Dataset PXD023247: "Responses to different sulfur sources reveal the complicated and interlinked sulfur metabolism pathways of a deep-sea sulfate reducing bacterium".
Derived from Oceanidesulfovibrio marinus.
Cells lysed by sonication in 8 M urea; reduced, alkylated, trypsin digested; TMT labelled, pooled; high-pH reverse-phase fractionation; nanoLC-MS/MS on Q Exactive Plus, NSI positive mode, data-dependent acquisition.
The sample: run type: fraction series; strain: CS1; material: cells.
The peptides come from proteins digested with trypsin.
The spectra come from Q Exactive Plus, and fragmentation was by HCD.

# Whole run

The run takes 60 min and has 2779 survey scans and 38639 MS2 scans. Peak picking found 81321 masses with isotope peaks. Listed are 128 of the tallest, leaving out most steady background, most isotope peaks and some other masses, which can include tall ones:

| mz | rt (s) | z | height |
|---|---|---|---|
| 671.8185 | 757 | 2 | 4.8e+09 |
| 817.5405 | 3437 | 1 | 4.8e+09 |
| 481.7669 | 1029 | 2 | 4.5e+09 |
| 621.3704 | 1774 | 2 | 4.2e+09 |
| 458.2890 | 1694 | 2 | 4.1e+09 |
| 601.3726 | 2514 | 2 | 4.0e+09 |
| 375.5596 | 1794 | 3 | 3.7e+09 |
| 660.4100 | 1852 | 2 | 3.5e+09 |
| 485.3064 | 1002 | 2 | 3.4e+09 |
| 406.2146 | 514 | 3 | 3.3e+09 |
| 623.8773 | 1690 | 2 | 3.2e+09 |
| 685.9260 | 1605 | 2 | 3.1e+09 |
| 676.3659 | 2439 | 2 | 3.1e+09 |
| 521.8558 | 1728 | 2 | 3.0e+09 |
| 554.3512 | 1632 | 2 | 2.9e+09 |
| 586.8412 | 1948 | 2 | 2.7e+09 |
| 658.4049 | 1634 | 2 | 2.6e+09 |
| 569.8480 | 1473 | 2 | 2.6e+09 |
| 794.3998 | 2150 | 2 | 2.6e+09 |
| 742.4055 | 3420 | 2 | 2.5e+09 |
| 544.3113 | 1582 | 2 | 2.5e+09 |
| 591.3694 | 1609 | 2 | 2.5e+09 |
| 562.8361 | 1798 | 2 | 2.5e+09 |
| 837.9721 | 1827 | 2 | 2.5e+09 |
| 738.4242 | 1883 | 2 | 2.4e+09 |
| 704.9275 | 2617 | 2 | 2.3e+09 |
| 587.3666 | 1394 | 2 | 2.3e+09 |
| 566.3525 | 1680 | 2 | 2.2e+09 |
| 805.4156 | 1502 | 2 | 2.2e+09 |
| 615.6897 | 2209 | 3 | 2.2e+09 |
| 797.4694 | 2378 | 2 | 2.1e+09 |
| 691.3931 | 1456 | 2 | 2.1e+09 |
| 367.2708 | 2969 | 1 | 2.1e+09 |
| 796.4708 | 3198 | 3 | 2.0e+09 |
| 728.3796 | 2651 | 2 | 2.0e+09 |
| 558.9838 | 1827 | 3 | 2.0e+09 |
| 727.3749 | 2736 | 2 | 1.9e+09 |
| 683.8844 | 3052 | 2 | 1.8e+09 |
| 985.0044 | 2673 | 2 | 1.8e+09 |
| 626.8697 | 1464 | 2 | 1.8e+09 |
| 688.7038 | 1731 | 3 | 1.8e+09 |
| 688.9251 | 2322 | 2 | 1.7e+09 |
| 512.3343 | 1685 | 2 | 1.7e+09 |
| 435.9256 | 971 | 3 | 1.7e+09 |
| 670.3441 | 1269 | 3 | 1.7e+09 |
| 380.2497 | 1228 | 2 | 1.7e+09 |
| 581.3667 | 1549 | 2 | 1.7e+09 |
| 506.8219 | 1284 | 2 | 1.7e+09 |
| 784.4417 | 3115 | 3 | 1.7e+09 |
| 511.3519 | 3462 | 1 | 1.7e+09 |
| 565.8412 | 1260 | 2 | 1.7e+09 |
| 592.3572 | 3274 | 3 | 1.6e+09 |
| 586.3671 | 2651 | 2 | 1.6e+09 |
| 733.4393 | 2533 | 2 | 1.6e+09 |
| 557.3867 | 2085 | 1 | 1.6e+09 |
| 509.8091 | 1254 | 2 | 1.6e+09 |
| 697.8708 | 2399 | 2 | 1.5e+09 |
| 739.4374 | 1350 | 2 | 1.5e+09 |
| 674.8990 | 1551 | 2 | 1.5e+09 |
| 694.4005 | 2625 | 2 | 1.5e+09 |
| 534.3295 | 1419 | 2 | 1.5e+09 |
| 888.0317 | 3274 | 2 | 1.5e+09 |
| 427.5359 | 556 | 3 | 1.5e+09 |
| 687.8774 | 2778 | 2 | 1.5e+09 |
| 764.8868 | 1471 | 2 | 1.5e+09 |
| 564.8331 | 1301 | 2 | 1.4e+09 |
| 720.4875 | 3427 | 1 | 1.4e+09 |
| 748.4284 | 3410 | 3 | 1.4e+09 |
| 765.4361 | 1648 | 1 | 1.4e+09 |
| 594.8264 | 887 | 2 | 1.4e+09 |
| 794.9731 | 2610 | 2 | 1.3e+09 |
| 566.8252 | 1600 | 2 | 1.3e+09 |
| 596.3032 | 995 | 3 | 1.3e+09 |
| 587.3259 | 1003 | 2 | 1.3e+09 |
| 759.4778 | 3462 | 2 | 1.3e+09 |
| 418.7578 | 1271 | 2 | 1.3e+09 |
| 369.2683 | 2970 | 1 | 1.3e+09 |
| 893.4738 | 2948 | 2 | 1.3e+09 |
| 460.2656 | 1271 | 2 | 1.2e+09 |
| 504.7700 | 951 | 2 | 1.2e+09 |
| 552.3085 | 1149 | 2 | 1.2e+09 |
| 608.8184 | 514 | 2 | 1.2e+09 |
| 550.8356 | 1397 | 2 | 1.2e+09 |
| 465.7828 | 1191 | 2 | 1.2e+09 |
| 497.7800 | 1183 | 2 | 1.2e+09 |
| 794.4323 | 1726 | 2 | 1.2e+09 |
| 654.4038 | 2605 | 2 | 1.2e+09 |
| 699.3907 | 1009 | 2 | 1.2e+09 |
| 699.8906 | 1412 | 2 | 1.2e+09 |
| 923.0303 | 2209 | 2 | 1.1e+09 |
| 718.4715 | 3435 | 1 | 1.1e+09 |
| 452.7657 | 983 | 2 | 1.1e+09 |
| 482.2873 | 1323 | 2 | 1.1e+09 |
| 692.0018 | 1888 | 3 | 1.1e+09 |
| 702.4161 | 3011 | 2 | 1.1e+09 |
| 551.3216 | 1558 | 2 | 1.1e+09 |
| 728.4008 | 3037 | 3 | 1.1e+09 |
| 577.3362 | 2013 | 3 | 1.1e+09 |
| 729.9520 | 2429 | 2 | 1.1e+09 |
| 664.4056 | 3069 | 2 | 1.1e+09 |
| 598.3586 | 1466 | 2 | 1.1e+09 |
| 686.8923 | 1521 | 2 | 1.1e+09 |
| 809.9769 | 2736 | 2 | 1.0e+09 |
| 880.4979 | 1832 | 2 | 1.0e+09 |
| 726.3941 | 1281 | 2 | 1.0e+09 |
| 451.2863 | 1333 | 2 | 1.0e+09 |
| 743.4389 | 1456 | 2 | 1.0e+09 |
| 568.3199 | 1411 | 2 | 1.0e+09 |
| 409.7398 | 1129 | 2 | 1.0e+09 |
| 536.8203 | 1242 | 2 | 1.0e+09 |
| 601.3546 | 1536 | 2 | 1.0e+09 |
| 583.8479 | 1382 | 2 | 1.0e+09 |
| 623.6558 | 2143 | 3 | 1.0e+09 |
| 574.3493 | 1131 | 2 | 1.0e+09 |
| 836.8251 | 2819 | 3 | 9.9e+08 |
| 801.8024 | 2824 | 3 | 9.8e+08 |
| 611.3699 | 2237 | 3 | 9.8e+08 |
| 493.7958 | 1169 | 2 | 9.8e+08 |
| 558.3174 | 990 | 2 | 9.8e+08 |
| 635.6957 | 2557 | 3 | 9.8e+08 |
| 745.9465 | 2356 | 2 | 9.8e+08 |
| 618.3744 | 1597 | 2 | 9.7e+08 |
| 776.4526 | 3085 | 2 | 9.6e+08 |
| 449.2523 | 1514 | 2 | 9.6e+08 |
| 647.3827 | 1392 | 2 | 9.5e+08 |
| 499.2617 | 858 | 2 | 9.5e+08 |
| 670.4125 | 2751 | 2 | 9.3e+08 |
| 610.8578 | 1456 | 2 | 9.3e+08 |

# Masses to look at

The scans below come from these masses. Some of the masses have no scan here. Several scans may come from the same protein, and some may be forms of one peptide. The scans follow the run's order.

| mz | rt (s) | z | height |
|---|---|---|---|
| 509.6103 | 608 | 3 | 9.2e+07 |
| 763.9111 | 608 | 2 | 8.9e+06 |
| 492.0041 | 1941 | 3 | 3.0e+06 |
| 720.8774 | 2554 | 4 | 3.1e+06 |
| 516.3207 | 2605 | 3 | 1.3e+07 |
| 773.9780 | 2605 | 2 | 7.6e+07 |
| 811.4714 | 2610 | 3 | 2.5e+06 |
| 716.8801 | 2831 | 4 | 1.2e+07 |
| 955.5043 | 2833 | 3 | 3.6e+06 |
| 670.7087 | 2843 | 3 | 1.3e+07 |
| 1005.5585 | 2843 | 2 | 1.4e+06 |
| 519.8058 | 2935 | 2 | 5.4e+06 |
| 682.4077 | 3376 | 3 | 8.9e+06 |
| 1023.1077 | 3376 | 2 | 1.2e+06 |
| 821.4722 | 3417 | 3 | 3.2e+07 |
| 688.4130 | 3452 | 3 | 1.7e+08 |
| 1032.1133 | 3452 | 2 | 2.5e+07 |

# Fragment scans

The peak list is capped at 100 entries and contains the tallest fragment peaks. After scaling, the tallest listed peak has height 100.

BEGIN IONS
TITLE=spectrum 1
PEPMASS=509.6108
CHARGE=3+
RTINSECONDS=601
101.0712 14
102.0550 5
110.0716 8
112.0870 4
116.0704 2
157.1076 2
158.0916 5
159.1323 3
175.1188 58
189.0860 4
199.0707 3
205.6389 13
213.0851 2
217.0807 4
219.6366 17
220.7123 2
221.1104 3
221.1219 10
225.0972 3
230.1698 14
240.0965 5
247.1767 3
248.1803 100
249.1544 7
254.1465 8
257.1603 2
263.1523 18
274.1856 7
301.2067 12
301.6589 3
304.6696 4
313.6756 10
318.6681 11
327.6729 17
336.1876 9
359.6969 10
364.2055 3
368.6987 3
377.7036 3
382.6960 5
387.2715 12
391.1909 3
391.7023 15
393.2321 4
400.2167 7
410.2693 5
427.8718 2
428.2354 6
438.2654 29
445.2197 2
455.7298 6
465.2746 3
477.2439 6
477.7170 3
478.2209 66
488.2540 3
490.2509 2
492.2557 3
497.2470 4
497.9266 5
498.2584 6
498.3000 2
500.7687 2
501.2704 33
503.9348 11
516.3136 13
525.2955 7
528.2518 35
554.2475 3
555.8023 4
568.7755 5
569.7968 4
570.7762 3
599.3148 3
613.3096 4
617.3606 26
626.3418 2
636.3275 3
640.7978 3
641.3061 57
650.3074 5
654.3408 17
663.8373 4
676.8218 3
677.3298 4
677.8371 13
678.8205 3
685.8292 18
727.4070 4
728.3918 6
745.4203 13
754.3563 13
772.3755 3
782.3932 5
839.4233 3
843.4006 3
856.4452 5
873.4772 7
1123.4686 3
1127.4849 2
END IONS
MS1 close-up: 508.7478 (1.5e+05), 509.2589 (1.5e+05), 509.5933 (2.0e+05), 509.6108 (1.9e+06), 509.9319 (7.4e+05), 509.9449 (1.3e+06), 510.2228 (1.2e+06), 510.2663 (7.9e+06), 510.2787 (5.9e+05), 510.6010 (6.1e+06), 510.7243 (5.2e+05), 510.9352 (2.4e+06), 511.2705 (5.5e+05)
Candidates: {"(tmt)-AHSEQQTELVR": "99%"}
Protein: Cytosolic protein (E8L03_12360, A0ABX6NGC4)
Peak labels: y1 = 175.1188; b2 = 438.2654; y5 = 617.3606; b3 2+ = 263.1523; b2 2+ = 219.6366; b4 = 654.3408; b4 2+ = 327.6729; b5 2+ = 391.7023; Imm-Q = 101.0712; whole tag = 230.1698; y6 = 745.4203; y4 = 516.3136; y3 = 387.2715; b1 = 301.2067; p-NH3 3+ = 503.9348; b4-H2O 2+ = 318.6681; b3-H2O 2+ = 254.1465; Imm-H = 110.0716; y7 = 873.4772; b3 = 525.2955; y2 = 274.1856; y6-NH3 = 728.3918; b6 2+ = 455.7298; y7-H2O 2+ = 428.2354; a2 = 410.2693; y7-NH3 = 856.4452; b5 = 782.3932; b5-H2O 2+ = 382.6960; y1-NH3 = 158.0916; Imm-E = 102.0550; Imm-R-NH3 = 112.0870; y6-H2O = 727.4070; b7-H2O 2+ = 497.2470; b8 2+ = 570.7762; b4-H2O = 636.3275; y6-H2O 2+ = 364.2055; a4 = 626.3418; y4-H2O = 498.3000; y2-NH3 = 257.1603; y1-H2O = 157.1076

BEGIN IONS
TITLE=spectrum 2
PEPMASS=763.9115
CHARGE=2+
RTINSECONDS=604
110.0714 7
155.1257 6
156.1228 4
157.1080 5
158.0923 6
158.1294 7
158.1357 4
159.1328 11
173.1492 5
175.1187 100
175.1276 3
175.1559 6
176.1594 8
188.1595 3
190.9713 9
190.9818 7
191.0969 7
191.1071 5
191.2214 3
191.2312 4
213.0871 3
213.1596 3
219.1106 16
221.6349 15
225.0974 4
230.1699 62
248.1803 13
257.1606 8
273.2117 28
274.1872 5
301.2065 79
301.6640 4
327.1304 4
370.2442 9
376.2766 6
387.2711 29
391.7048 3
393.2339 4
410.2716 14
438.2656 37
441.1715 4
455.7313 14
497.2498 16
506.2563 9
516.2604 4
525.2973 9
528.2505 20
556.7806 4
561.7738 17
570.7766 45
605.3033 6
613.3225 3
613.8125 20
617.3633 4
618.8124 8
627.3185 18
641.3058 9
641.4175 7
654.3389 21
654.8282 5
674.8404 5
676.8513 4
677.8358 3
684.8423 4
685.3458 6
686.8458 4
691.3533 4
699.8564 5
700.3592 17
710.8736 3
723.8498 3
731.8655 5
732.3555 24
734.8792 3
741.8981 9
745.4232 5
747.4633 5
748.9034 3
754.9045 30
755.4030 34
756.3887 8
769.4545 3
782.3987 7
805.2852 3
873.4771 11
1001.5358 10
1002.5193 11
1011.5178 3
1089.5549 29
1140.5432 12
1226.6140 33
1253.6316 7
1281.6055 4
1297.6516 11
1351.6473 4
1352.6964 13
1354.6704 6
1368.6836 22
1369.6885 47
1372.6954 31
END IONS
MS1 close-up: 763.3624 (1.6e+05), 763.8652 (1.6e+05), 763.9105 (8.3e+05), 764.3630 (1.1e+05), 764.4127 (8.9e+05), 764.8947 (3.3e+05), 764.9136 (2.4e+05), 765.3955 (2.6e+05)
Same neutral mass as scan 1, in a different charge state and at about the same time. Recurring here: scan 1's b6 2+, b8 2+, y1, y2, y3, y5, y6 and y7.
Candidates: {"(tmt)-AHSEQQTELVR": "99%"}
Protein: Cytosolic protein (E8L03_12360, A0ABX6NGC4)
Peak labels: y1 = 175.1187; b1 = 301.2065; whole tag = 230.1699; b8 2+ = 570.7766; b2 = 438.2656; p-NH3 2+ = 755.4030; y10 = 1226.6140; p-H2O 2+ = 754.9045; y9 = 1089.5549; y3 = 387.2711; a1 = 273.2117; b4 = 654.3389; y10 2+ = 613.8125; b9 2+ = 627.3185; b8-H2O 2+ = 561.7738; b7-H2O 2+ = 497.2498; b6 2+ = 455.7313; a2 = 410.2716; b10 = 1352.6964; b8 = 1140.5432; y8 = 1002.5193; y7 = 873.4771; b7 2+ = 506.2563; b3 = 525.2973; y3-NH3 = 370.2442; y2-NH3 = 257.1606; b5 = 782.3987; Imm-H = 110.0714; b9 = 1253.6316; y1-NH3 = 158.0923; y1-H2O = 157.1080; y6 = 745.4232; y2 = 274.1872; int HS = 225.0974; y5 = 617.3633; b10 2+ = 676.8513; int LV = 213.1596; b5 2+ = 391.7048

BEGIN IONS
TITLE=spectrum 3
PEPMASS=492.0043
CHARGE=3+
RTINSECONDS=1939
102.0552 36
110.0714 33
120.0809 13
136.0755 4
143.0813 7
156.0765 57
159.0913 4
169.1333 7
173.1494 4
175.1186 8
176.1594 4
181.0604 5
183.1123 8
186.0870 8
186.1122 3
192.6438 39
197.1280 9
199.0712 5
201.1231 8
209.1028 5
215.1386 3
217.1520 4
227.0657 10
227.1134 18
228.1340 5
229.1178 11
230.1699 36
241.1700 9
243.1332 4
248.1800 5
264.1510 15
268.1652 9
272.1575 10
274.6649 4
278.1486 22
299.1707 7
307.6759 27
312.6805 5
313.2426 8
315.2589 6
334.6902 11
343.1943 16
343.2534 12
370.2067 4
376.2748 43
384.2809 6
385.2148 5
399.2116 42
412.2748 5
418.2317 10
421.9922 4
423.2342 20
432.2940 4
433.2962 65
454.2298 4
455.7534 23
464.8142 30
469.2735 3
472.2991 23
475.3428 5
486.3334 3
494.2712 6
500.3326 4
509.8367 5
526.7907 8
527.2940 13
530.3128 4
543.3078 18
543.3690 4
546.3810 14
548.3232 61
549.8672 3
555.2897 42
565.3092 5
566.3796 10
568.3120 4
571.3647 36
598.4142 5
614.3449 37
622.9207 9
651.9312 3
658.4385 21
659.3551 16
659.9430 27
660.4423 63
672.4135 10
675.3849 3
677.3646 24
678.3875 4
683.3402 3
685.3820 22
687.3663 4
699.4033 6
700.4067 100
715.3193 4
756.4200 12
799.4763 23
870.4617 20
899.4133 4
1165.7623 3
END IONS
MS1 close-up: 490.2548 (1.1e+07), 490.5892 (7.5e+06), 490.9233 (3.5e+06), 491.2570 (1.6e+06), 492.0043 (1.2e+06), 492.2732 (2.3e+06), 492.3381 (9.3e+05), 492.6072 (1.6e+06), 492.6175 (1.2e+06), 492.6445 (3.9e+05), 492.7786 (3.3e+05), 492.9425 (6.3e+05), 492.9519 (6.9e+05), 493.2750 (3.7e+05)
Candidates: {"(tmt)-LLK(tmt)DAVK(tmt)": "90%"}
Protein: DNA-binding protein (DQK91_06815, A0A6P1ZIL1)
Peak labels: y1 = 376.2748; whole tag = 230.1699; b4 2+ = 464.8142; y3 = 546.3810; b1 = 343.2534; y6 2+ = 566.3796; a1 = 315.2589; y5 2+ = 509.8367; y2 = 475.3428; b5 2+ = 500.3326; b6 2+ = 549.8672

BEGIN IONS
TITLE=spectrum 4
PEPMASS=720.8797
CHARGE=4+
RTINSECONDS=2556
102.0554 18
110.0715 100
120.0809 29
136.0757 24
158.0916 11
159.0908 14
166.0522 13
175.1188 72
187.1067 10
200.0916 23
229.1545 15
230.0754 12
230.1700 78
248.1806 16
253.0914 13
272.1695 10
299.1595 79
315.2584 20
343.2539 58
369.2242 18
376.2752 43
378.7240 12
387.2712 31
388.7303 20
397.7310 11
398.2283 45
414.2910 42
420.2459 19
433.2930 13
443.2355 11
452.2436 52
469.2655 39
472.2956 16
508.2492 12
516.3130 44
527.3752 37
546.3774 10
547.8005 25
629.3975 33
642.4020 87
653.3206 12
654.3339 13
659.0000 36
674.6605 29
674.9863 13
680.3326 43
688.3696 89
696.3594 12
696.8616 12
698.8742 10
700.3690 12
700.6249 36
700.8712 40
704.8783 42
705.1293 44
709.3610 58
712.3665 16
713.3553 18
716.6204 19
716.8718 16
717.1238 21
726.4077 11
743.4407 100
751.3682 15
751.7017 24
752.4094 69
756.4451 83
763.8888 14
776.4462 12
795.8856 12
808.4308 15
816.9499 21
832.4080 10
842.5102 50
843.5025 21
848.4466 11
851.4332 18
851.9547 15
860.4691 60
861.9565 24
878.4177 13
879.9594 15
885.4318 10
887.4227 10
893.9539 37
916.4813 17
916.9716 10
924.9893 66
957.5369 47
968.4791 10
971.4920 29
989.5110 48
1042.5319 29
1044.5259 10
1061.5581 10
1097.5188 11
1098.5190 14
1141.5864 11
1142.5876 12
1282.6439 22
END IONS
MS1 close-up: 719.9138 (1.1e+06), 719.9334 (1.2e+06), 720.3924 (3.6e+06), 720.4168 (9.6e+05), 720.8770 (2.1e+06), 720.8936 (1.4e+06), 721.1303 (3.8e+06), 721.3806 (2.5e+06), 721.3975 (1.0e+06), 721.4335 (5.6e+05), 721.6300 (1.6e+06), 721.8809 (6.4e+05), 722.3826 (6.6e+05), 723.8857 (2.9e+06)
Candidates: {"(tmt)-IALDNM(ox)EESWRPVHDVNLELVR": "99%"}
Protein: Flagellar motor switch protein FliM (fliM, A0A6P1ZF05)
Peak labels: y6 = 743.4407; Imm-H = 110.0715; b4 = 642.4020; b5 = 756.4451; whole tag = 230.1700; y1 = 175.1188; y15 2+ = 924.9893; y14 2+ = 860.4691; b1 = 343.2539; y7 = 842.5102; y16 2+ = 989.5110; y8 = 957.5369; p-CH4SO 4+ isotope = 705.1293; y4 = 516.3130; b15 3+ = 680.3326; b2 = 414.2910; p-CH4SO 4+ = 704.8783; b13 2+ = 893.9539; b3 = 527.3752; y5 = 629.3975; y3 = 387.2712; y9 2+ = 547.8005; b17 3+ isotope = 751.7017; p-NH3 4+ 2nd isotope = 717.1238; y13 2+ = 816.9499; a1 = 315.2584; p-NH3 4+ = 716.6204; Imm-E = 102.0554; b16 3+ = 713.3553; y15-NH3 2+ = 916.4813; p-NH3 4+ isotope = 716.8718; y13-NH3 2+ = 808.4308; y14-NH3 2+ = 851.9547; b17 3+ = 751.3682; Imm-W = 159.0908; int HD = 253.0914; int DN = 230.0754; b11 2+ = 795.8856; y6-NH3 = 726.4077; y1-NH3 = 158.0916; b13-NH3 2+ = 885.4318

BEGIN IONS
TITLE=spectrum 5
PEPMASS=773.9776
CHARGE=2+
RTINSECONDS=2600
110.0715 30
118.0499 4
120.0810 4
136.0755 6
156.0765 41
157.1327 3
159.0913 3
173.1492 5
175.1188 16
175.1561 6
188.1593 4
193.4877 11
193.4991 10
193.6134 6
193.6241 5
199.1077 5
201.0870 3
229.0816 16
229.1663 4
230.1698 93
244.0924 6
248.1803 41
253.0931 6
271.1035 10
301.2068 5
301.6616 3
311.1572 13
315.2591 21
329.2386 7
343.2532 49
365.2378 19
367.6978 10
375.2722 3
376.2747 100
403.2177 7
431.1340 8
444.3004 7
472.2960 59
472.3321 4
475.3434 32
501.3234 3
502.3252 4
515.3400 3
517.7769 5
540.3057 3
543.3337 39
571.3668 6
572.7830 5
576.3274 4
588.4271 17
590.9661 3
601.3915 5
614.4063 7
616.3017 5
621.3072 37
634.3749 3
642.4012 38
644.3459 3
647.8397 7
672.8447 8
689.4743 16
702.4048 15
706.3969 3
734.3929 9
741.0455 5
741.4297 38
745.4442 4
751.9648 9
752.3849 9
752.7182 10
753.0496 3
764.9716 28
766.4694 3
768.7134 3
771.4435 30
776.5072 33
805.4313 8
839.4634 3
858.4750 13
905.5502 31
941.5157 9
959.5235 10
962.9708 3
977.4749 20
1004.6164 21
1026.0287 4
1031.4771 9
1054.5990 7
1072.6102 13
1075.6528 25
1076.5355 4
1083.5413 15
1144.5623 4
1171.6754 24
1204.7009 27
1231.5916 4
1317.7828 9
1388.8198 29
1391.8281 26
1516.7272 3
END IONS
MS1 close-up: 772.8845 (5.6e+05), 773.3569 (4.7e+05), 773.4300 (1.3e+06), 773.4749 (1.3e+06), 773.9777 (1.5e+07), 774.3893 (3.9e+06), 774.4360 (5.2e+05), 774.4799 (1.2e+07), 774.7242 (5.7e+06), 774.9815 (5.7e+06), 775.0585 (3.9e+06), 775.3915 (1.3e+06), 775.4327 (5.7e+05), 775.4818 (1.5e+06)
Candidates: {"(tmt)-LEAVESTLVK(tmt)": "99%"}
Protein: DNA-binding protein (DQK91_06815, A0A6P1ZIL1)
Peak labels: y1 = 376.2747; whole tag = 230.1698; b2 = 472.2960; b1 = 343.2532; b3 = 543.3337; b4 = 642.4012; y5 = 776.5072; y2 = 475.3434; y6 = 905.5502; b5 = 771.4435; p-H2O 2+ = 764.9716; y9 = 1204.7009; y8 = 1075.6528; b9 = 1171.6754; y7 = 1004.6164; a1 = 315.2591; y3 = 588.4271; y4 = 689.4743; b8 = 1072.6102; b6 = 858.4750; b7 = 959.5235; b7-H2O = 941.5157; a2 = 444.3004; a4 = 614.4063; b8-H2O = 1054.5990; int EA = 201.0870; a3 = 515.3400

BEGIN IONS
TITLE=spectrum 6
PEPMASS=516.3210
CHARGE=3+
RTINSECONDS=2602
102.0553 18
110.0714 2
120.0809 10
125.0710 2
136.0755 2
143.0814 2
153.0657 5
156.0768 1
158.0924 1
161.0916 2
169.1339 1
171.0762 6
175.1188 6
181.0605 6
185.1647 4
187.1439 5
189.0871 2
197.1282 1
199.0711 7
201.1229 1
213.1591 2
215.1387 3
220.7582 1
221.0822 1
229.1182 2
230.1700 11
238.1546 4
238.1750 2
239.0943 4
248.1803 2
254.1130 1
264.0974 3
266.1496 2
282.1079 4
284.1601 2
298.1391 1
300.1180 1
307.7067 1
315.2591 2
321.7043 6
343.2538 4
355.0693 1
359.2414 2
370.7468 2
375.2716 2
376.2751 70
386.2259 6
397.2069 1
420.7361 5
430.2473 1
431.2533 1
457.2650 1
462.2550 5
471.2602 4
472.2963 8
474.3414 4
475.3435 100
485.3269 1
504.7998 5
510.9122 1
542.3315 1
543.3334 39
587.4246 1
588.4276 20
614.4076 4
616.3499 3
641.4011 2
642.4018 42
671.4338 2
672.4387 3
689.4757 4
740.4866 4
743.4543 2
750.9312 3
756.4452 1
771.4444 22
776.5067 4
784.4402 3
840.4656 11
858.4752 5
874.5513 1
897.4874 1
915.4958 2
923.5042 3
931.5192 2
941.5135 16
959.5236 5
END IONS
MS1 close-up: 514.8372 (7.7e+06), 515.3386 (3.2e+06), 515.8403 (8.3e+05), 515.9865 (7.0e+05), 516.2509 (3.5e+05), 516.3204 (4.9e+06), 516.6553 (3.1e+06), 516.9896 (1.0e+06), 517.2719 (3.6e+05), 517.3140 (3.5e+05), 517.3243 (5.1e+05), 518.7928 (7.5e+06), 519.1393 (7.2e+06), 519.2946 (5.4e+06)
Same neutral mass as scan 5, at another charge and at about the same time. Recurring here: that scan's b5, b6, b7, y1, y2, y3, y4 and y5.
Candidates: {"(tmt)-LEAVESTLVK(tmt)": "99%"}
Protein: DNA-binding protein (DQK91_06815, A0A6P1ZIL1)
Peak labels: y2 = 475.3435; y1 = 376.2751; b4 = 642.4018; b3 = 543.3334; b5 = 771.4444; y3 = 588.4276; Imm-E = 102.0553; b7-H2O = 941.5135; whole tag = 230.1700; b6-H2O = 840.4656; b2 = 472.2963; int ST-H2O = 171.0762; int TL-CO = 187.1439; b6 = 858.4752; b7 = 959.5236; a4 = 614.4076; b1 = 343.2538; y4 = 689.4757; int LV-CO = 185.1647; y5 = 776.5067; int TL = 215.1387; int VE = 229.1182; y2 2+ = 238.1750; int LV = 213.1591; a5 = 743.4543; int ST = 189.0871; int ST-CO = 161.0916; a1 = 315.2591; int TL-H2O = 197.1282; int VE-CO = 201.1229

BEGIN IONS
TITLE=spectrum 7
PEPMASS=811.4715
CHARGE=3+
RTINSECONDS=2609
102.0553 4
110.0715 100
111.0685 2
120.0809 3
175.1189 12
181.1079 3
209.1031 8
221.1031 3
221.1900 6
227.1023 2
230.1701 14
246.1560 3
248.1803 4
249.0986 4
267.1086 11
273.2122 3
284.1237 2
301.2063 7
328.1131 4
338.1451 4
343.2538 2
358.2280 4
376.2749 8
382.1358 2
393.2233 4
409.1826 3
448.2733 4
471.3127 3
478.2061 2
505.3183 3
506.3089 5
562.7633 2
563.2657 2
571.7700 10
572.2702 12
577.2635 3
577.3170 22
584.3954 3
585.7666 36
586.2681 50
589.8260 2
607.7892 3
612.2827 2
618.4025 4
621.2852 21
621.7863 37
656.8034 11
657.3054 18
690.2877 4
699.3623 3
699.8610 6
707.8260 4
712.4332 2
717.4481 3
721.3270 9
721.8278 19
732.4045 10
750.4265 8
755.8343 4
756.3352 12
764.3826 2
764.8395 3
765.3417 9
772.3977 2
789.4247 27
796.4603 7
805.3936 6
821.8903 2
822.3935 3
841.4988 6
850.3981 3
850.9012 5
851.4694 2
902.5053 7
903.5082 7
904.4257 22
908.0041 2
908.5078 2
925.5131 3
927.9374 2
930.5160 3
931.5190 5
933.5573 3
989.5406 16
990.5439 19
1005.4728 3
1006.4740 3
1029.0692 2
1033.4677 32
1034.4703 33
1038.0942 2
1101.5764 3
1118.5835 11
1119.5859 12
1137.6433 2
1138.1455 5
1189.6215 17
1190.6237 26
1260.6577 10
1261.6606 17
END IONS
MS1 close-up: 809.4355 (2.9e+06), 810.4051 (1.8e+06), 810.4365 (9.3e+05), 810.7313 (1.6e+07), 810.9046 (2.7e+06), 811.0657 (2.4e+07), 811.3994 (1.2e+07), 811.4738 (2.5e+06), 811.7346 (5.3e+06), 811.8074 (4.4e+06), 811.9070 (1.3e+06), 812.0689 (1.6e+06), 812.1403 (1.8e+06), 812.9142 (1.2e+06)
Candidates: {"(tmt)-QLLAADGK(tmt)EDMAIIEK(tmt)": "90%"}
Protein: DctP family TRAP transporter solute-binding subunit (E8L03_00915, A0ABX6NCU5)
Peak labels: whole tag = 230.1701; y1 = 376.2749; b10 2+ = 750.4265; y10 2+ = 796.4603; b6 = 841.4988; b1 = 358.2280; Imm-E = 102.0553; y3 = 618.4025; b2 = 471.3127; y6 = 933.5573; b3 = 584.3954; y2 = 505.3183; b13 2+ isotope = 908.5078; b12 2+ = 851.4694; b15 2+ = 1029.0692; b13 2+ = 908.0041; y15 2+ = 1038.0942

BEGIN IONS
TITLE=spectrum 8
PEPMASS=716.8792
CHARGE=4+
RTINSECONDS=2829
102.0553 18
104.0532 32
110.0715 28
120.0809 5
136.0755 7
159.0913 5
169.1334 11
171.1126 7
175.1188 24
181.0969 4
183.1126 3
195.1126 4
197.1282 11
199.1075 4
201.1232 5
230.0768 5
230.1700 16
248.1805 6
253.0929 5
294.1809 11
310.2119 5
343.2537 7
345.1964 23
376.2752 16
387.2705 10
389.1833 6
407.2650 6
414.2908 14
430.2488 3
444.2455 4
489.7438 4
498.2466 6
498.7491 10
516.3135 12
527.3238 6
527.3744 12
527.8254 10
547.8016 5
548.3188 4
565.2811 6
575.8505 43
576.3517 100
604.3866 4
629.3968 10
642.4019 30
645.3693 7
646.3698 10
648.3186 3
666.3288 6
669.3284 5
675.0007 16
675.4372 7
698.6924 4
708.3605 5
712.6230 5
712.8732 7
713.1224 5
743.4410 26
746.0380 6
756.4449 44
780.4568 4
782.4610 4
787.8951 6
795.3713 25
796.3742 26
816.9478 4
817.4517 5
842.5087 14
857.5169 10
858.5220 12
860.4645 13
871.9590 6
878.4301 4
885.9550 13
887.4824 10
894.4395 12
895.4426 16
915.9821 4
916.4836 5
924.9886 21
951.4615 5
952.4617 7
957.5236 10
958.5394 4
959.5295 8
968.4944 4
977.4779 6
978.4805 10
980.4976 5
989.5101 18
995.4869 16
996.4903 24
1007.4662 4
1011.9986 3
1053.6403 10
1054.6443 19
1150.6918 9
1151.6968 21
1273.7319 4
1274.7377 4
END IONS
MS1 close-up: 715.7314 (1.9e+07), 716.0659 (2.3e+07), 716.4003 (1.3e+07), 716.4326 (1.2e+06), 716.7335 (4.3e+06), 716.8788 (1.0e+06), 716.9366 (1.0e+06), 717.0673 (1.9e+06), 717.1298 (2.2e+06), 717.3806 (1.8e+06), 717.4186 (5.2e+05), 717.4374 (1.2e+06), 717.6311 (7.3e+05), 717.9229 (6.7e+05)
Against scan 4, the neutral mass is about 16.00 Da lighter. Shared peaks include scan 4's y5, y6, y7, y9 2+, y13 2+, y14 2+, y15 2+ and y16 2+. Moved by the same mass, divided by the ion's charge: that scan's b11 2+ to 787.8951, b13 2+ to 885.9550, b15 3+ to 675.0007, b17 3+ to 746.0380.
Candidates: {"(tmt)-IALDNMEESWRPVHDVNLELVR": "99%"}
Protein: Flagellar motor switch protein FliM (fliM, A0A6P1ZF05)
Peak labels: b5 = 756.4449; Imm-M = 104.0532; b4 = 642.4019; Imm-H = 110.0715; y6 = 743.4410; y1 = 175.1188; y15 2+ = 924.9886; Imm-E = 102.0553; y16 2+ = 989.5101; whole tag = 230.1700; b15 3+ = 675.0007; y7 = 842.5087; b2 = 414.2908; y14 2+ = 860.4645; b13 2+ = 885.9550; y4 = 516.3135; b3 = 527.3744; b6 = 887.4824; y5 = 629.3968; y3 = 387.2705; b1 = 343.2537; p-NH3 4+ isotope = 712.8732; b11 2+ = 787.8951; b17 3+ = 746.0380; y16-H2O 2+ = 980.4976; y15-NH3 2+ = 916.4836; p-NH3 4+ 2nd isotope = 713.1224; p-NH3 4+ = 712.6230; Imm-W = 159.0913; y13 2+ isotope = 817.4517; y9 2+ = 547.8016; y13 2+ = 816.9478; y15-H2O 2+ = 915.9821; b15 2+ = 1011.9986

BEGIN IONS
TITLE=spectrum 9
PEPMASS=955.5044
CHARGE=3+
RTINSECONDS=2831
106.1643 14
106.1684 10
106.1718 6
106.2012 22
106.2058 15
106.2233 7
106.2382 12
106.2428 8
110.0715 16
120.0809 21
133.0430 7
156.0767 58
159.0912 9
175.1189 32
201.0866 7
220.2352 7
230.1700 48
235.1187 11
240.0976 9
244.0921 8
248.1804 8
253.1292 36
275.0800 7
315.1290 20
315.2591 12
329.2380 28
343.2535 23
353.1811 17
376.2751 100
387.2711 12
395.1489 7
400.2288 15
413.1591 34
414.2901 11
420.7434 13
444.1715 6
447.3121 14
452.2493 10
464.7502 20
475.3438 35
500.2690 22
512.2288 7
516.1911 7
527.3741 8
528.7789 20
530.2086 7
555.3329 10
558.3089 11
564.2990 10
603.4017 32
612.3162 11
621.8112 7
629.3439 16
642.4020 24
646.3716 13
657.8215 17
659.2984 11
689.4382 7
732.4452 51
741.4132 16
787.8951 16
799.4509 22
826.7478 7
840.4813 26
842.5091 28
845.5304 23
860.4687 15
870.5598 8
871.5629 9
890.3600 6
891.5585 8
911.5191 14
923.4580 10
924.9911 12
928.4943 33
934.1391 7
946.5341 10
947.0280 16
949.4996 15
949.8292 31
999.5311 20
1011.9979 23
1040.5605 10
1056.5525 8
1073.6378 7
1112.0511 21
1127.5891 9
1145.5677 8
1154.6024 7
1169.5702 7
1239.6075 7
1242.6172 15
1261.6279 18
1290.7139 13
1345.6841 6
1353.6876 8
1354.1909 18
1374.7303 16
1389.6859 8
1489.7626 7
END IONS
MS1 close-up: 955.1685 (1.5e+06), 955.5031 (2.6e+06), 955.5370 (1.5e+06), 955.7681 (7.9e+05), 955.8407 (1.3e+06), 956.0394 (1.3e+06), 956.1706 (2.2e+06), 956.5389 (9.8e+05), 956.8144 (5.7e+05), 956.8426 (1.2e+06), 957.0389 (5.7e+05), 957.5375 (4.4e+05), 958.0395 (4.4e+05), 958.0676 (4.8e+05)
Same neutral mass as scan 8, at another charge and at about the same time. Shared peaks include scan 8's b4, b11 2+, b15 2+, y1, y3, y7, y14 2+ and y15 2+.
Candidates: {"(tmt)-IALDNMEESWRPVHDVNLELVR": "90%"}
Protein: Flagellar motor switch protein FliM (fliM, A0A6P1ZF05)
Peak labels: whole tag = 230.1700; y1 = 175.1189; p-NH3 3+ = 949.8292; y7 = 842.5091; b4 = 642.4020; b15 2+ = 1011.9979; b1 = 343.2535; y18 2+ = 1112.0511; y21 2+ = 1261.6279; Imm-H = 110.0715; b11 2+ = 787.8951; y14 2+ = 860.4687; p-H2O 3+ = 949.4996; y11 = 1290.7139; a1 = 315.2591; y3 = 387.2711; y15 2+ = 924.9911; b2 = 414.2901; Imm-W = 159.0912; b3 = 527.3741; b8 = 1145.5677; y19 2+ = 1169.5702; b19 2+ = 1239.6075; b21 2+ = 1345.6841

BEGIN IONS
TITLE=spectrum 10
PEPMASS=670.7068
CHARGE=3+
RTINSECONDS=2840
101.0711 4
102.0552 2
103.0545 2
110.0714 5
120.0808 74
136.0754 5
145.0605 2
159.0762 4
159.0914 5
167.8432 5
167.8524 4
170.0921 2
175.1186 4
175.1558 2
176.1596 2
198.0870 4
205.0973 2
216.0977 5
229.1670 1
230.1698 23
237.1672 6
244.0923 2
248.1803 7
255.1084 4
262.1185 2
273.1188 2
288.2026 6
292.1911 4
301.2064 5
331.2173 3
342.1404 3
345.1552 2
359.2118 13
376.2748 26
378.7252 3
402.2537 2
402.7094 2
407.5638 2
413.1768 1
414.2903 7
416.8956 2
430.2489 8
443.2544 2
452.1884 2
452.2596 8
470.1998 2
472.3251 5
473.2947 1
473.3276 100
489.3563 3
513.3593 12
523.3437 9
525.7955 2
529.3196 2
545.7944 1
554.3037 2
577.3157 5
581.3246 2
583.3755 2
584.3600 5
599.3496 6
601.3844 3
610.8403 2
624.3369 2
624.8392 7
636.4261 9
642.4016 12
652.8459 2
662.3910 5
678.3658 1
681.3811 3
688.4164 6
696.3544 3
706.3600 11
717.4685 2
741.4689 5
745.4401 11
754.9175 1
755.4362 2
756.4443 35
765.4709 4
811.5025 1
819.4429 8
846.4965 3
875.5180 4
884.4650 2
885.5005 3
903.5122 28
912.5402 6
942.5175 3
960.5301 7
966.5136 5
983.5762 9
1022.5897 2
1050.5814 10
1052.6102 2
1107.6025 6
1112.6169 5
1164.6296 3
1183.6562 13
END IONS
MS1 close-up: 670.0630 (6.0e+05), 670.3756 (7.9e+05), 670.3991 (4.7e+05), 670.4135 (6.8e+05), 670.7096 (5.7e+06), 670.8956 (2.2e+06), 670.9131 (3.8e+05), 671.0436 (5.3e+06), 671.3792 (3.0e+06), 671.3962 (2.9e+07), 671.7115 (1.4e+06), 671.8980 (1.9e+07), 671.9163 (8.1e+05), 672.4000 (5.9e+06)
Candidates: {"(tmt)-ALVENFFGGTGSQPK(tmt)": "99%"}
Protein: Flagellar motor switch protein FliM (fliM, A0A6P1ZF05)
Peak labels: y2 = 473.3276; Imm-F = 120.0808; b5 = 756.4443; b6 = 903.5122; y1 = 376.2748; whole tag = 230.1698; b3 = 513.3593; b4 = 642.4016; y5 = 745.4401; b7 = 1050.5814; y7 2+ = 452.2596; y8 = 960.5301; b2 = 414.2903; y2 2+ = 237.1672; b8 = 1107.6025; y4 = 688.4164; int SQ = 216.0977; y3-NH3 = 584.3600; b1 = 301.2064; int GSQ-H2O = 255.1084; a6 = 875.5180; Imm-Q = 101.0711; int SQ-H2O = 198.0870; int GT = 159.0762; y8-H2O = 942.5175; y3 = 601.3844; b6-H2O = 885.5005; b9 = 1164.6296; int FG = 205.0973; int EN = 244.0923; y9 2+ = 554.3037; int GSQ = 273.1188; int NF = 262.1185; Imm-E = 102.0552; a7 = 1022.5897; y7-H2O 2+ = 443.2544; int GS = 145.0605; y3-H2O = 583.3755; y9-NH3 2+ = 545.7944

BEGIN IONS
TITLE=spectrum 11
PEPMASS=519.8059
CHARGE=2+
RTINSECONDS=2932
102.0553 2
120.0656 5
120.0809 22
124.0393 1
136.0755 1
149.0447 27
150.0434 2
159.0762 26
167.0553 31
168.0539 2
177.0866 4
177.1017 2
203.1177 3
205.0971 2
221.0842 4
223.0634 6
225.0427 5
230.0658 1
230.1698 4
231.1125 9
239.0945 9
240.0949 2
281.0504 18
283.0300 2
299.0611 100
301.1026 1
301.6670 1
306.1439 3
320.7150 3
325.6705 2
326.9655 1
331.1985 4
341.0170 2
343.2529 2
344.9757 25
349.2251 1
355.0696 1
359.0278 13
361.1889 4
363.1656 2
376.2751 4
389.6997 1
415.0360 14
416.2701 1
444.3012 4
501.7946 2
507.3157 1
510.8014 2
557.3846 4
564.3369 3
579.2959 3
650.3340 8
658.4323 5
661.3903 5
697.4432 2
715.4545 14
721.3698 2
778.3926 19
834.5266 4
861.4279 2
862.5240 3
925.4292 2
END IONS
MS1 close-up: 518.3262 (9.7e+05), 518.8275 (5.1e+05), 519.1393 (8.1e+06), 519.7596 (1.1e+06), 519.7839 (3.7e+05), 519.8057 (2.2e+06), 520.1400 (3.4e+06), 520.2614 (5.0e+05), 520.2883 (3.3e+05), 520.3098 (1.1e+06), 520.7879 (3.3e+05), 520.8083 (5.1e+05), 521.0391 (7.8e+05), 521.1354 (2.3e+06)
Candidates: {"(tmt)-LTLTGFGT": "99%"}
Protein: DNA-binding protein (DQK91_06815, A0A6P1ZIL1)
Peak labels: y2-H2O = 159.0762; Imm-F = 120.0809; b5 = 715.4545; y1 = 120.0656; b4 = 658.4323; whole tag = 230.1698; y2 = 177.0866; a6 = 834.5266; b2 = 444.3012; b3 = 557.3846; y3-H2O = 306.1439; b6 = 862.5240; b5-H2O = 697.4432; b1 = 343.2529; y4-H2O = 363.1656; y1-H2O = 102.0553; p-H2O 2+ = 510.8014

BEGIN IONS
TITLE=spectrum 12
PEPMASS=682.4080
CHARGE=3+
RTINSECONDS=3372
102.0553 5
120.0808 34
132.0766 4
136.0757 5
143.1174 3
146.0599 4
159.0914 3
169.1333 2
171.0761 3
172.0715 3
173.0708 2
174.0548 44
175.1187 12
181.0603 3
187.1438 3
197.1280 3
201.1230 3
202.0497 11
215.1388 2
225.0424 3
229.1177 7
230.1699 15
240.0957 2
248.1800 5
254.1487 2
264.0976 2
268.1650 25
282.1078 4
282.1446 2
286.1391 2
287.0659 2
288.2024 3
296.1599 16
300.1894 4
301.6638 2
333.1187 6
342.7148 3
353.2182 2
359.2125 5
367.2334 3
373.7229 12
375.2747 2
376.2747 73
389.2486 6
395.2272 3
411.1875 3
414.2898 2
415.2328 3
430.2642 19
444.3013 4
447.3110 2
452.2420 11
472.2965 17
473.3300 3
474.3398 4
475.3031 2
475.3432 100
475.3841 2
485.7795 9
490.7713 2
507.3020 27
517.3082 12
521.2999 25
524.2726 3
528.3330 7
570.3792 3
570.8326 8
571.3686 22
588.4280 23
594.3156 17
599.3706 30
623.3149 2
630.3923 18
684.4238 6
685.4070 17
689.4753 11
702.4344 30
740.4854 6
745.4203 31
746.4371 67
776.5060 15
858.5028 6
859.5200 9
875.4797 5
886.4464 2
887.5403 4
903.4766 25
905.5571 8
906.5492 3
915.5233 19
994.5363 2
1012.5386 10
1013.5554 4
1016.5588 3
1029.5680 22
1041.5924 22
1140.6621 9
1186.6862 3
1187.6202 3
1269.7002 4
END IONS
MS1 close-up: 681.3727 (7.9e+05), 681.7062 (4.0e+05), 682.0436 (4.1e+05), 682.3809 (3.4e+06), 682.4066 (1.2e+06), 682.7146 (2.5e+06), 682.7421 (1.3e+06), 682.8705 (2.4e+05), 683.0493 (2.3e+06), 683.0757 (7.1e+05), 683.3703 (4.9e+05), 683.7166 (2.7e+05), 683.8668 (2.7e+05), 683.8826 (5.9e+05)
Compared with scan 6, the neutral mass is about 498.26 Da heavier. The peaks in common include scan 6's y1, y2, y3, y4 and y5. Shifted by that mass: that scan's b3 to 1041.5924 (b8 here), b4 to 1140.6621 (b9 here), b5 to 1269.7002 (b10 here).
Candidates: {"(tmt)-ALNAFLE(-h2o)AVESTLVK(tmt)": "90%"}
Protein: DNA-binding protein (DQK91_06815, A0A6P1ZIL1)
Peak labels: y2 = 475.3432; y1 = 376.2747; b5 = 746.4371; Imm-F = 120.0808; b4 = 599.3706; y3 = 588.4280; b8 = 1041.5924; int LE(-h2o)A = 296.1599; whole tag = 230.1699; y5 = 776.5060; y4 = 689.4753; b6 = 859.5200; b9 = 1140.6621; y6 = 905.5571; b3 = 528.3330; Imm-E = 102.0553; b10 = 1269.7002; y6-H2O = 887.5403; int E(-h2o)AVE = 411.1875; int LE(-h2o)AV = 395.2272; y9 = 1186.6862; int E(-h2o)AV = 282.1446; b2 = 414.2898

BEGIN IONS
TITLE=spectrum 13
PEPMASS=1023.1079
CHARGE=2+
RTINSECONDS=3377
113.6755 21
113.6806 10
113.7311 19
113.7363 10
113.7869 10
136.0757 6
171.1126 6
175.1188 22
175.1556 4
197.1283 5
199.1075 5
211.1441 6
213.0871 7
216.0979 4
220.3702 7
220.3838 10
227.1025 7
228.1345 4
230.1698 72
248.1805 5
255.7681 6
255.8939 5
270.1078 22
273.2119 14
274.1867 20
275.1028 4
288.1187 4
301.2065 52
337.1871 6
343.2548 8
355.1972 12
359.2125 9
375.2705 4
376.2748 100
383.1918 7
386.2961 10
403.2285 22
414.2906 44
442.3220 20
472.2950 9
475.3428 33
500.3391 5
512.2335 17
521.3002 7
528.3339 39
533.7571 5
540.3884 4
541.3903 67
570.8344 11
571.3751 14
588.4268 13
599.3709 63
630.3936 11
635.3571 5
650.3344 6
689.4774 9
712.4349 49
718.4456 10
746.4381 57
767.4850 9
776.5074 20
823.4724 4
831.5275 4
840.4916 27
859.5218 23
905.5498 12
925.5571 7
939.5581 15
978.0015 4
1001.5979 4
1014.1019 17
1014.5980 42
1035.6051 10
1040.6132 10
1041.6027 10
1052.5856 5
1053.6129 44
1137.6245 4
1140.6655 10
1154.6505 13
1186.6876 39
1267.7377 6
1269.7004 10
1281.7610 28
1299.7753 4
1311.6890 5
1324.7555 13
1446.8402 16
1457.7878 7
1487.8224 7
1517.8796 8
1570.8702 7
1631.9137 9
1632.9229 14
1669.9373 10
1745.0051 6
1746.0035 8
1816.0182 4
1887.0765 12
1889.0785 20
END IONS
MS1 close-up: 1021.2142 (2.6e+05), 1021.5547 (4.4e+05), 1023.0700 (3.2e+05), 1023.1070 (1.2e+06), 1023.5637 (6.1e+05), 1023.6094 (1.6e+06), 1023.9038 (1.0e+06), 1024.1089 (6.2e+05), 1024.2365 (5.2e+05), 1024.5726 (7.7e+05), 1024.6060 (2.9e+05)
Same neutral mass as scan 12, at another charge and at about the same time. The peaks in common include that scan's b10, y1, y2, y3, y4, y5, y6 and y9.
Candidates: {"(tmt)-ALNAFLE(-h2o)AVESTLVK(tmt)": "85%"}
Protein: DNA-binding protein (DQK91_06815, A0A6P1ZIL1)
Peak labels: y1 = 376.2748; whole tag = 230.1698; b4 = 599.3709; b5 = 746.4381; b1 = 301.2065; b2 = 414.2906; p-NH3 2+ = 1014.5980; y9 = 1186.6876; b3 = 528.3339; y2 = 475.3428; y10-H2O = 1281.7610; b6 = 859.5218; y5 = 776.5074; p-H2O 2+ = 1014.1019; y11 = 1446.8402; a1 = 273.2119; y13 isotope = 1632.9229; a4 = 571.3751; y3 = 588.4268; y6 = 905.5498; b8 = 1041.6027; b14 = 1669.9373; b10 = 1269.7004; a2 = 386.2961; b9 = 1140.6655; a5 = 718.4456; y13 = 1631.9137; y4 = 689.4774; y14 isotope = 1746.0035; y12 = 1517.8796; b13 = 1570.8702; b12 = 1457.7878; int AV = 171.1126; y14 = 1745.0051; a3 = 500.3391; int LN = 228.1345; y10 = 1299.7753; a6 = 831.5275

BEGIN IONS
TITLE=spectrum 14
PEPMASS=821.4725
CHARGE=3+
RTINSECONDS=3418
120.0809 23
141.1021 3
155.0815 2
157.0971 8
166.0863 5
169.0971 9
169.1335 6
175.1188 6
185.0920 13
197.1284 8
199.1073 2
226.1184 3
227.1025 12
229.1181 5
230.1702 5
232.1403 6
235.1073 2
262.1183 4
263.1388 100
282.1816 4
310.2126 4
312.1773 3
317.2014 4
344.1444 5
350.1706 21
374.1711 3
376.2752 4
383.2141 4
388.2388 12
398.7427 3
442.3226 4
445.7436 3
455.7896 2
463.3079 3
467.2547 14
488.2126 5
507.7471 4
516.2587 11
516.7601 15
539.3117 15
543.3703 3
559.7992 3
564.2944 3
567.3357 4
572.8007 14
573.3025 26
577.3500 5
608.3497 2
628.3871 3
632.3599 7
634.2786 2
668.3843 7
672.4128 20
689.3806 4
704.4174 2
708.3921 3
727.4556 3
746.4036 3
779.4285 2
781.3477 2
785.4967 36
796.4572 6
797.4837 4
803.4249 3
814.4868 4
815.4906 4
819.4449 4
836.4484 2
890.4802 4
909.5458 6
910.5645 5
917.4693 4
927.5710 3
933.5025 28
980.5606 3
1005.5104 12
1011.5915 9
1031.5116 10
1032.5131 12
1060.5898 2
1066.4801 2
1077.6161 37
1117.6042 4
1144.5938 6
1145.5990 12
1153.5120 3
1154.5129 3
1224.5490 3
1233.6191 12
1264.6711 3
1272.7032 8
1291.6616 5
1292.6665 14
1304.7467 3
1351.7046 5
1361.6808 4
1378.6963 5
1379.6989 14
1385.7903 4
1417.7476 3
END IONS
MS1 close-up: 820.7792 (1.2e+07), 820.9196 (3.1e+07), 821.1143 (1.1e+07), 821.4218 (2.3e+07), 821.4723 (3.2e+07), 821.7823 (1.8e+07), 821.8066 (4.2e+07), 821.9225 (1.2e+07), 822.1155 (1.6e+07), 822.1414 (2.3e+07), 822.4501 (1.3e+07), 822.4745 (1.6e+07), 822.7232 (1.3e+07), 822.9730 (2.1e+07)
Candidates: {"(tmt)-SLLELPEFGGLPALQTALAHR": "99%"}
Protein: Cytosolic protein (E8L03_12360, A0ABX6NGC4)
Peak labels: y10 = 1077.6161; b5 = 785.4967; Imm-F = 120.0809; b4 = 672.4128; y10 2+ = 539.3117; b7 = 1011.5915; b10 = 1272.7032; y6 = 668.3843; y1 = 175.1188; whole tag = 230.1702; int PEFGG = 488.2126; b11 = 1385.7903; y5 = 567.3357; y3 = 383.2141; int FGG = 262.1183; b1 = 317.2014; int LPA = 282.1816; b3 = 543.3703; y13 = 1304.7467; y9 = 980.5606; y2 = 312.1773; int PEF = 374.1711; y10-NH3 = 1060.5898

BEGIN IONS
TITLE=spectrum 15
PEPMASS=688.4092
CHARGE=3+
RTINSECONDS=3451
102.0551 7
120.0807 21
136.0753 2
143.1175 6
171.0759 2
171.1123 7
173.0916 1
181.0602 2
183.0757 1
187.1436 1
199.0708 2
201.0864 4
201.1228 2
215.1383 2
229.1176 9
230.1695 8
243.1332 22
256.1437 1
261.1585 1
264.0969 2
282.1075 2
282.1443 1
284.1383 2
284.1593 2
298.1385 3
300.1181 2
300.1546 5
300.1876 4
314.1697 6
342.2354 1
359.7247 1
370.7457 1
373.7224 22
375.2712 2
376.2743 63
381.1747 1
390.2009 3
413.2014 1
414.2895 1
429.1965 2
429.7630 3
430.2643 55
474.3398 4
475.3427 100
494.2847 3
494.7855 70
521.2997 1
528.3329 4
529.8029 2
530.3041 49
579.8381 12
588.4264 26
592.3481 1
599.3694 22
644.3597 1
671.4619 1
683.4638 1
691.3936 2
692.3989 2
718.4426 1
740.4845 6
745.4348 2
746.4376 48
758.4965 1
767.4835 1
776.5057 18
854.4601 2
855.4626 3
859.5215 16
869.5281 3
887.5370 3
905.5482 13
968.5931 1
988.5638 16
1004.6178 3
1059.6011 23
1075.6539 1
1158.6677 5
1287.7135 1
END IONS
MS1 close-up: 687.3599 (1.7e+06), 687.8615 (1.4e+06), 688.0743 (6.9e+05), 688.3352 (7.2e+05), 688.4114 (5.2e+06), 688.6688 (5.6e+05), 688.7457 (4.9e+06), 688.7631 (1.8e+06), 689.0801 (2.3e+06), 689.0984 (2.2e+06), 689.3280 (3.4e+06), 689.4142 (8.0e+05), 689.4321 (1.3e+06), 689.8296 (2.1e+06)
Compared with scan 12, the neutral mass is about 18.00 Da heavier. The peaks in common include scan 12's b4, b5, b6, y1, y2, y3, y5 and y6. Moved by the same mass: scan 12's b8 to 1059.6011, b9 to 1158.6677, b10 to 1287.7135.
Candidates: {"(tmt)-ALNAFLEAVESTLVK(tmt)": "99%"}
Protein: DNA-binding protein (DQK91_06815, A0A6P1ZIL1)
Peak labels: y2 = 475.3427; y1 = 376.2743; b5 = 746.4376; y3 = 588.4264; b8 = 1059.6011; int LE = 243.1332; b4 = 599.3694; Imm-F = 120.0807; y5 = 776.5057; b7 = 988.5638; b6 = 859.5215; y6 = 905.5482; int VE = 229.1176; whole tag = 230.1695; Imm-E = 102.0551; int AV = 171.1123; int LEA = 314.1697; int AV-CO = 143.1175; b9 = 1158.6677; int EAV = 300.1546; int EA = 201.0864; b3 = 528.3329; int FLE = 390.2009; y6-H2O = 887.5370; y7 = 1004.6178; int TL = 215.1383; int VE-CO = 201.1228; int EAVE = 429.1965; b10 = 1287.7135; y5-H2O = 758.4965; b2 = 414.2895; y4-H2O = 671.4619; a5 = 718.4426; y8 = 1075.6539; int FL = 261.1585; int TL-CO = 187.1436; int EAV-H2O = 282.1443; int EA-H2O = 183.0757; int EA-CO = 173.0916

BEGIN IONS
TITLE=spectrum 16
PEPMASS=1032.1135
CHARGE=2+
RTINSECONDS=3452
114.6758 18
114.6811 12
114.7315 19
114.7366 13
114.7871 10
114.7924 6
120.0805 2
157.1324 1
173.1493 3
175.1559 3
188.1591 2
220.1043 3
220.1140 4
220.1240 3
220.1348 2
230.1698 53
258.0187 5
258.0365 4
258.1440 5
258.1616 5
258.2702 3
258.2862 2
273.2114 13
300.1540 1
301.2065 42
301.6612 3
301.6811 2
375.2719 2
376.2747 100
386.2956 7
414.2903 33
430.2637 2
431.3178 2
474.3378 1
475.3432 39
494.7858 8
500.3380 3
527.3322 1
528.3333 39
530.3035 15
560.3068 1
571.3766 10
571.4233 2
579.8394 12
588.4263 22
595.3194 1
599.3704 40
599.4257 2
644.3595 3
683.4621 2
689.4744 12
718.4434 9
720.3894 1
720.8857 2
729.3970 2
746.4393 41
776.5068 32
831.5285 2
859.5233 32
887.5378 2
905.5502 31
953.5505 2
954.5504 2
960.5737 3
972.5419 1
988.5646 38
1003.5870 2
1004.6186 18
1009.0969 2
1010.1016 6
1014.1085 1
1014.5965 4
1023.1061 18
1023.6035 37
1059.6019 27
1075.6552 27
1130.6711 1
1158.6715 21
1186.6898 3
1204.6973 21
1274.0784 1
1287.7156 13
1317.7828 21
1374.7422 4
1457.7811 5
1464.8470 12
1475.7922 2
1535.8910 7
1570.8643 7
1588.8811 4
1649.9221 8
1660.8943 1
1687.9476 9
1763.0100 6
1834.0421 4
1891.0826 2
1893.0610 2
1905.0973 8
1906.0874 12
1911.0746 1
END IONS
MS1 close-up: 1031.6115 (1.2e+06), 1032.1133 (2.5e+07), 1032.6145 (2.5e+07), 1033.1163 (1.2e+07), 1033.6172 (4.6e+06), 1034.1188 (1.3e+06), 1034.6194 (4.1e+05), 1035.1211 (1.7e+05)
The same neutral mass as scan 15, at another charge and at about the same time. Shared peaks include that scan's b10, y1, y2, y3, y5, y6, y7 and y8.
Candidates: {"(tmt)-ALNAFLEAVESTLVK(tmt)": "99%"}
Protein: DNA-binding protein (DQK91_06815, A0A6P1ZIL1)
Peak labels: y1 = 376.2747; whole tag = 230.1698; b1 = 301.2065; b5 = 746.4393; b4 = 599.3704; y2 = 475.3432; b3 = 528.3333; b7 = 988.5646; p-NH3 2+ = 1023.6035; b2 = 414.2903; b6 = 859.5233; y5 = 776.5068; y6 = 905.5502; y8 = 1075.6552; b8 = 1059.6019; y3 = 588.4263; y9 = 1204.6973; y10 = 1317.7828; b9 = 1158.6715; y7 = 1004.6186; p-H2O 2+ = 1023.1061; a1 = 273.2114; b10 = 1287.7156; y11 = 1464.8470; y4 = 689.4744; a4 = 571.3766; b14 = 1687.9476; a5 = 718.4434; y13 = 1649.9221; a2 = 386.2956; y12 = 1535.8910; b13-H2O = 1570.8643; y14 = 1763.0100; b12-H2O = 1457.7811; b11 = 1374.7422; b13 = 1588.8811; a7 = 960.5737; a3 = 500.3380; y9-H2O = 1186.6898; b12 = 1475.7922; a6 = 831.5285; y6-H2O = 887.5378; Imm-F = 120.0805; a9 = 1130.6711; int EAV = 300.1540

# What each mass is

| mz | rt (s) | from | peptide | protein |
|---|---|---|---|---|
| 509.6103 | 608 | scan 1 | (tmt)-AHSEQQTELVR | Cytosolic protein (A0ABX6NGC4) |
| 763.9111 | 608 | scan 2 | (tmt)-AHSEQQTELVR | Cytosolic protein (A0ABX6NGC4) |
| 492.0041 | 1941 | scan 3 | (tmt)-LLK(tmt)DAVK(tmt) | DNA-binding protein (A0A6P1ZIL1) |
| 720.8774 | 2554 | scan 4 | (tmt)-IALDNM(ox)EESWRPVHDVNLELVR | fliM |
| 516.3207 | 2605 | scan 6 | (tmt)-LEAVESTLVK(tmt) | DNA-binding protein (A0A6P1ZIL1) |
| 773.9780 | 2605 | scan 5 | (tmt)-LEAVESTLVK(tmt) | DNA-binding protein (A0A6P1ZIL1) |
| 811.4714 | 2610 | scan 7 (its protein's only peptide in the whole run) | (tmt)-QLLAADGK(tmt)EDMAIIEK(tmt) | DctP family TRAP transporter solute-binding subunit (A0ABX6NCU5) (rests on one peptide) |
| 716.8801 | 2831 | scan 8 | (tmt)-IALDNMEESWRPVHDVNLELVR | fliM |
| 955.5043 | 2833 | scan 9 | (tmt)-IALDNMEESWRPVHDVNLELVR | fliM |
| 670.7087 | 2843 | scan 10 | (tmt)-ALVENFFGGTGSQPK(tmt) | fliM |
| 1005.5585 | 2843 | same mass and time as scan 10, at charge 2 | (tmt)-ALVENFFGGTGSQPK(tmt) | fliM |
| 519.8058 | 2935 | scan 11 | (tmt)-LTLTGFGT | DNA-binding protein (A0A6P1ZIL1) |
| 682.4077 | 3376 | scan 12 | (tmt)-ALNAFLE(-h2o)AVESTLVK(tmt) | DNA-binding protein (A0A6P1ZIL1) |
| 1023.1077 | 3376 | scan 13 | (tmt)-ALNAFLE(-h2o)AVESTLVK(tmt) | DNA-binding protein (A0A6P1ZIL1) |
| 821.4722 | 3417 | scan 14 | (tmt)-SLLELPEFGGLPALQTALAHR | Cytosolic protein (A0ABX6NGC4) |
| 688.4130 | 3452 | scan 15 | (tmt)-ALNAFLEAVESTLVK(tmt) | DNA-binding protein (A0A6P1ZIL1) |
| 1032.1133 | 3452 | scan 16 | (tmt)-ALNAFLEAVESTLVK(tmt) | DNA-binding protein (A0A6P1ZIL1) |

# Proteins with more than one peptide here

- Scans 1, 2 and 14: 2 peptides of Cytosolic protein (E8L03_12360, A0ABX6NGC4). These scans cover residues 2-12 and 137-157 of its 242 residues.
- Scans 3, 5, 6, 11, 12, 13, 15 and 16: 4 peptides of DNA-binding protein (DQK91_06815, A0A6P1ZIL1). These scans cover residues 24-38, 42-49 and 84-90 of its 90 residues.
- Scans 4, 8, 9 and 10: 2 peptides of Flagellar motor switch protein FliM (fliM, A0A6P1ZF05). These scans cover residues 125-139 and 159-180 of its 326 residues.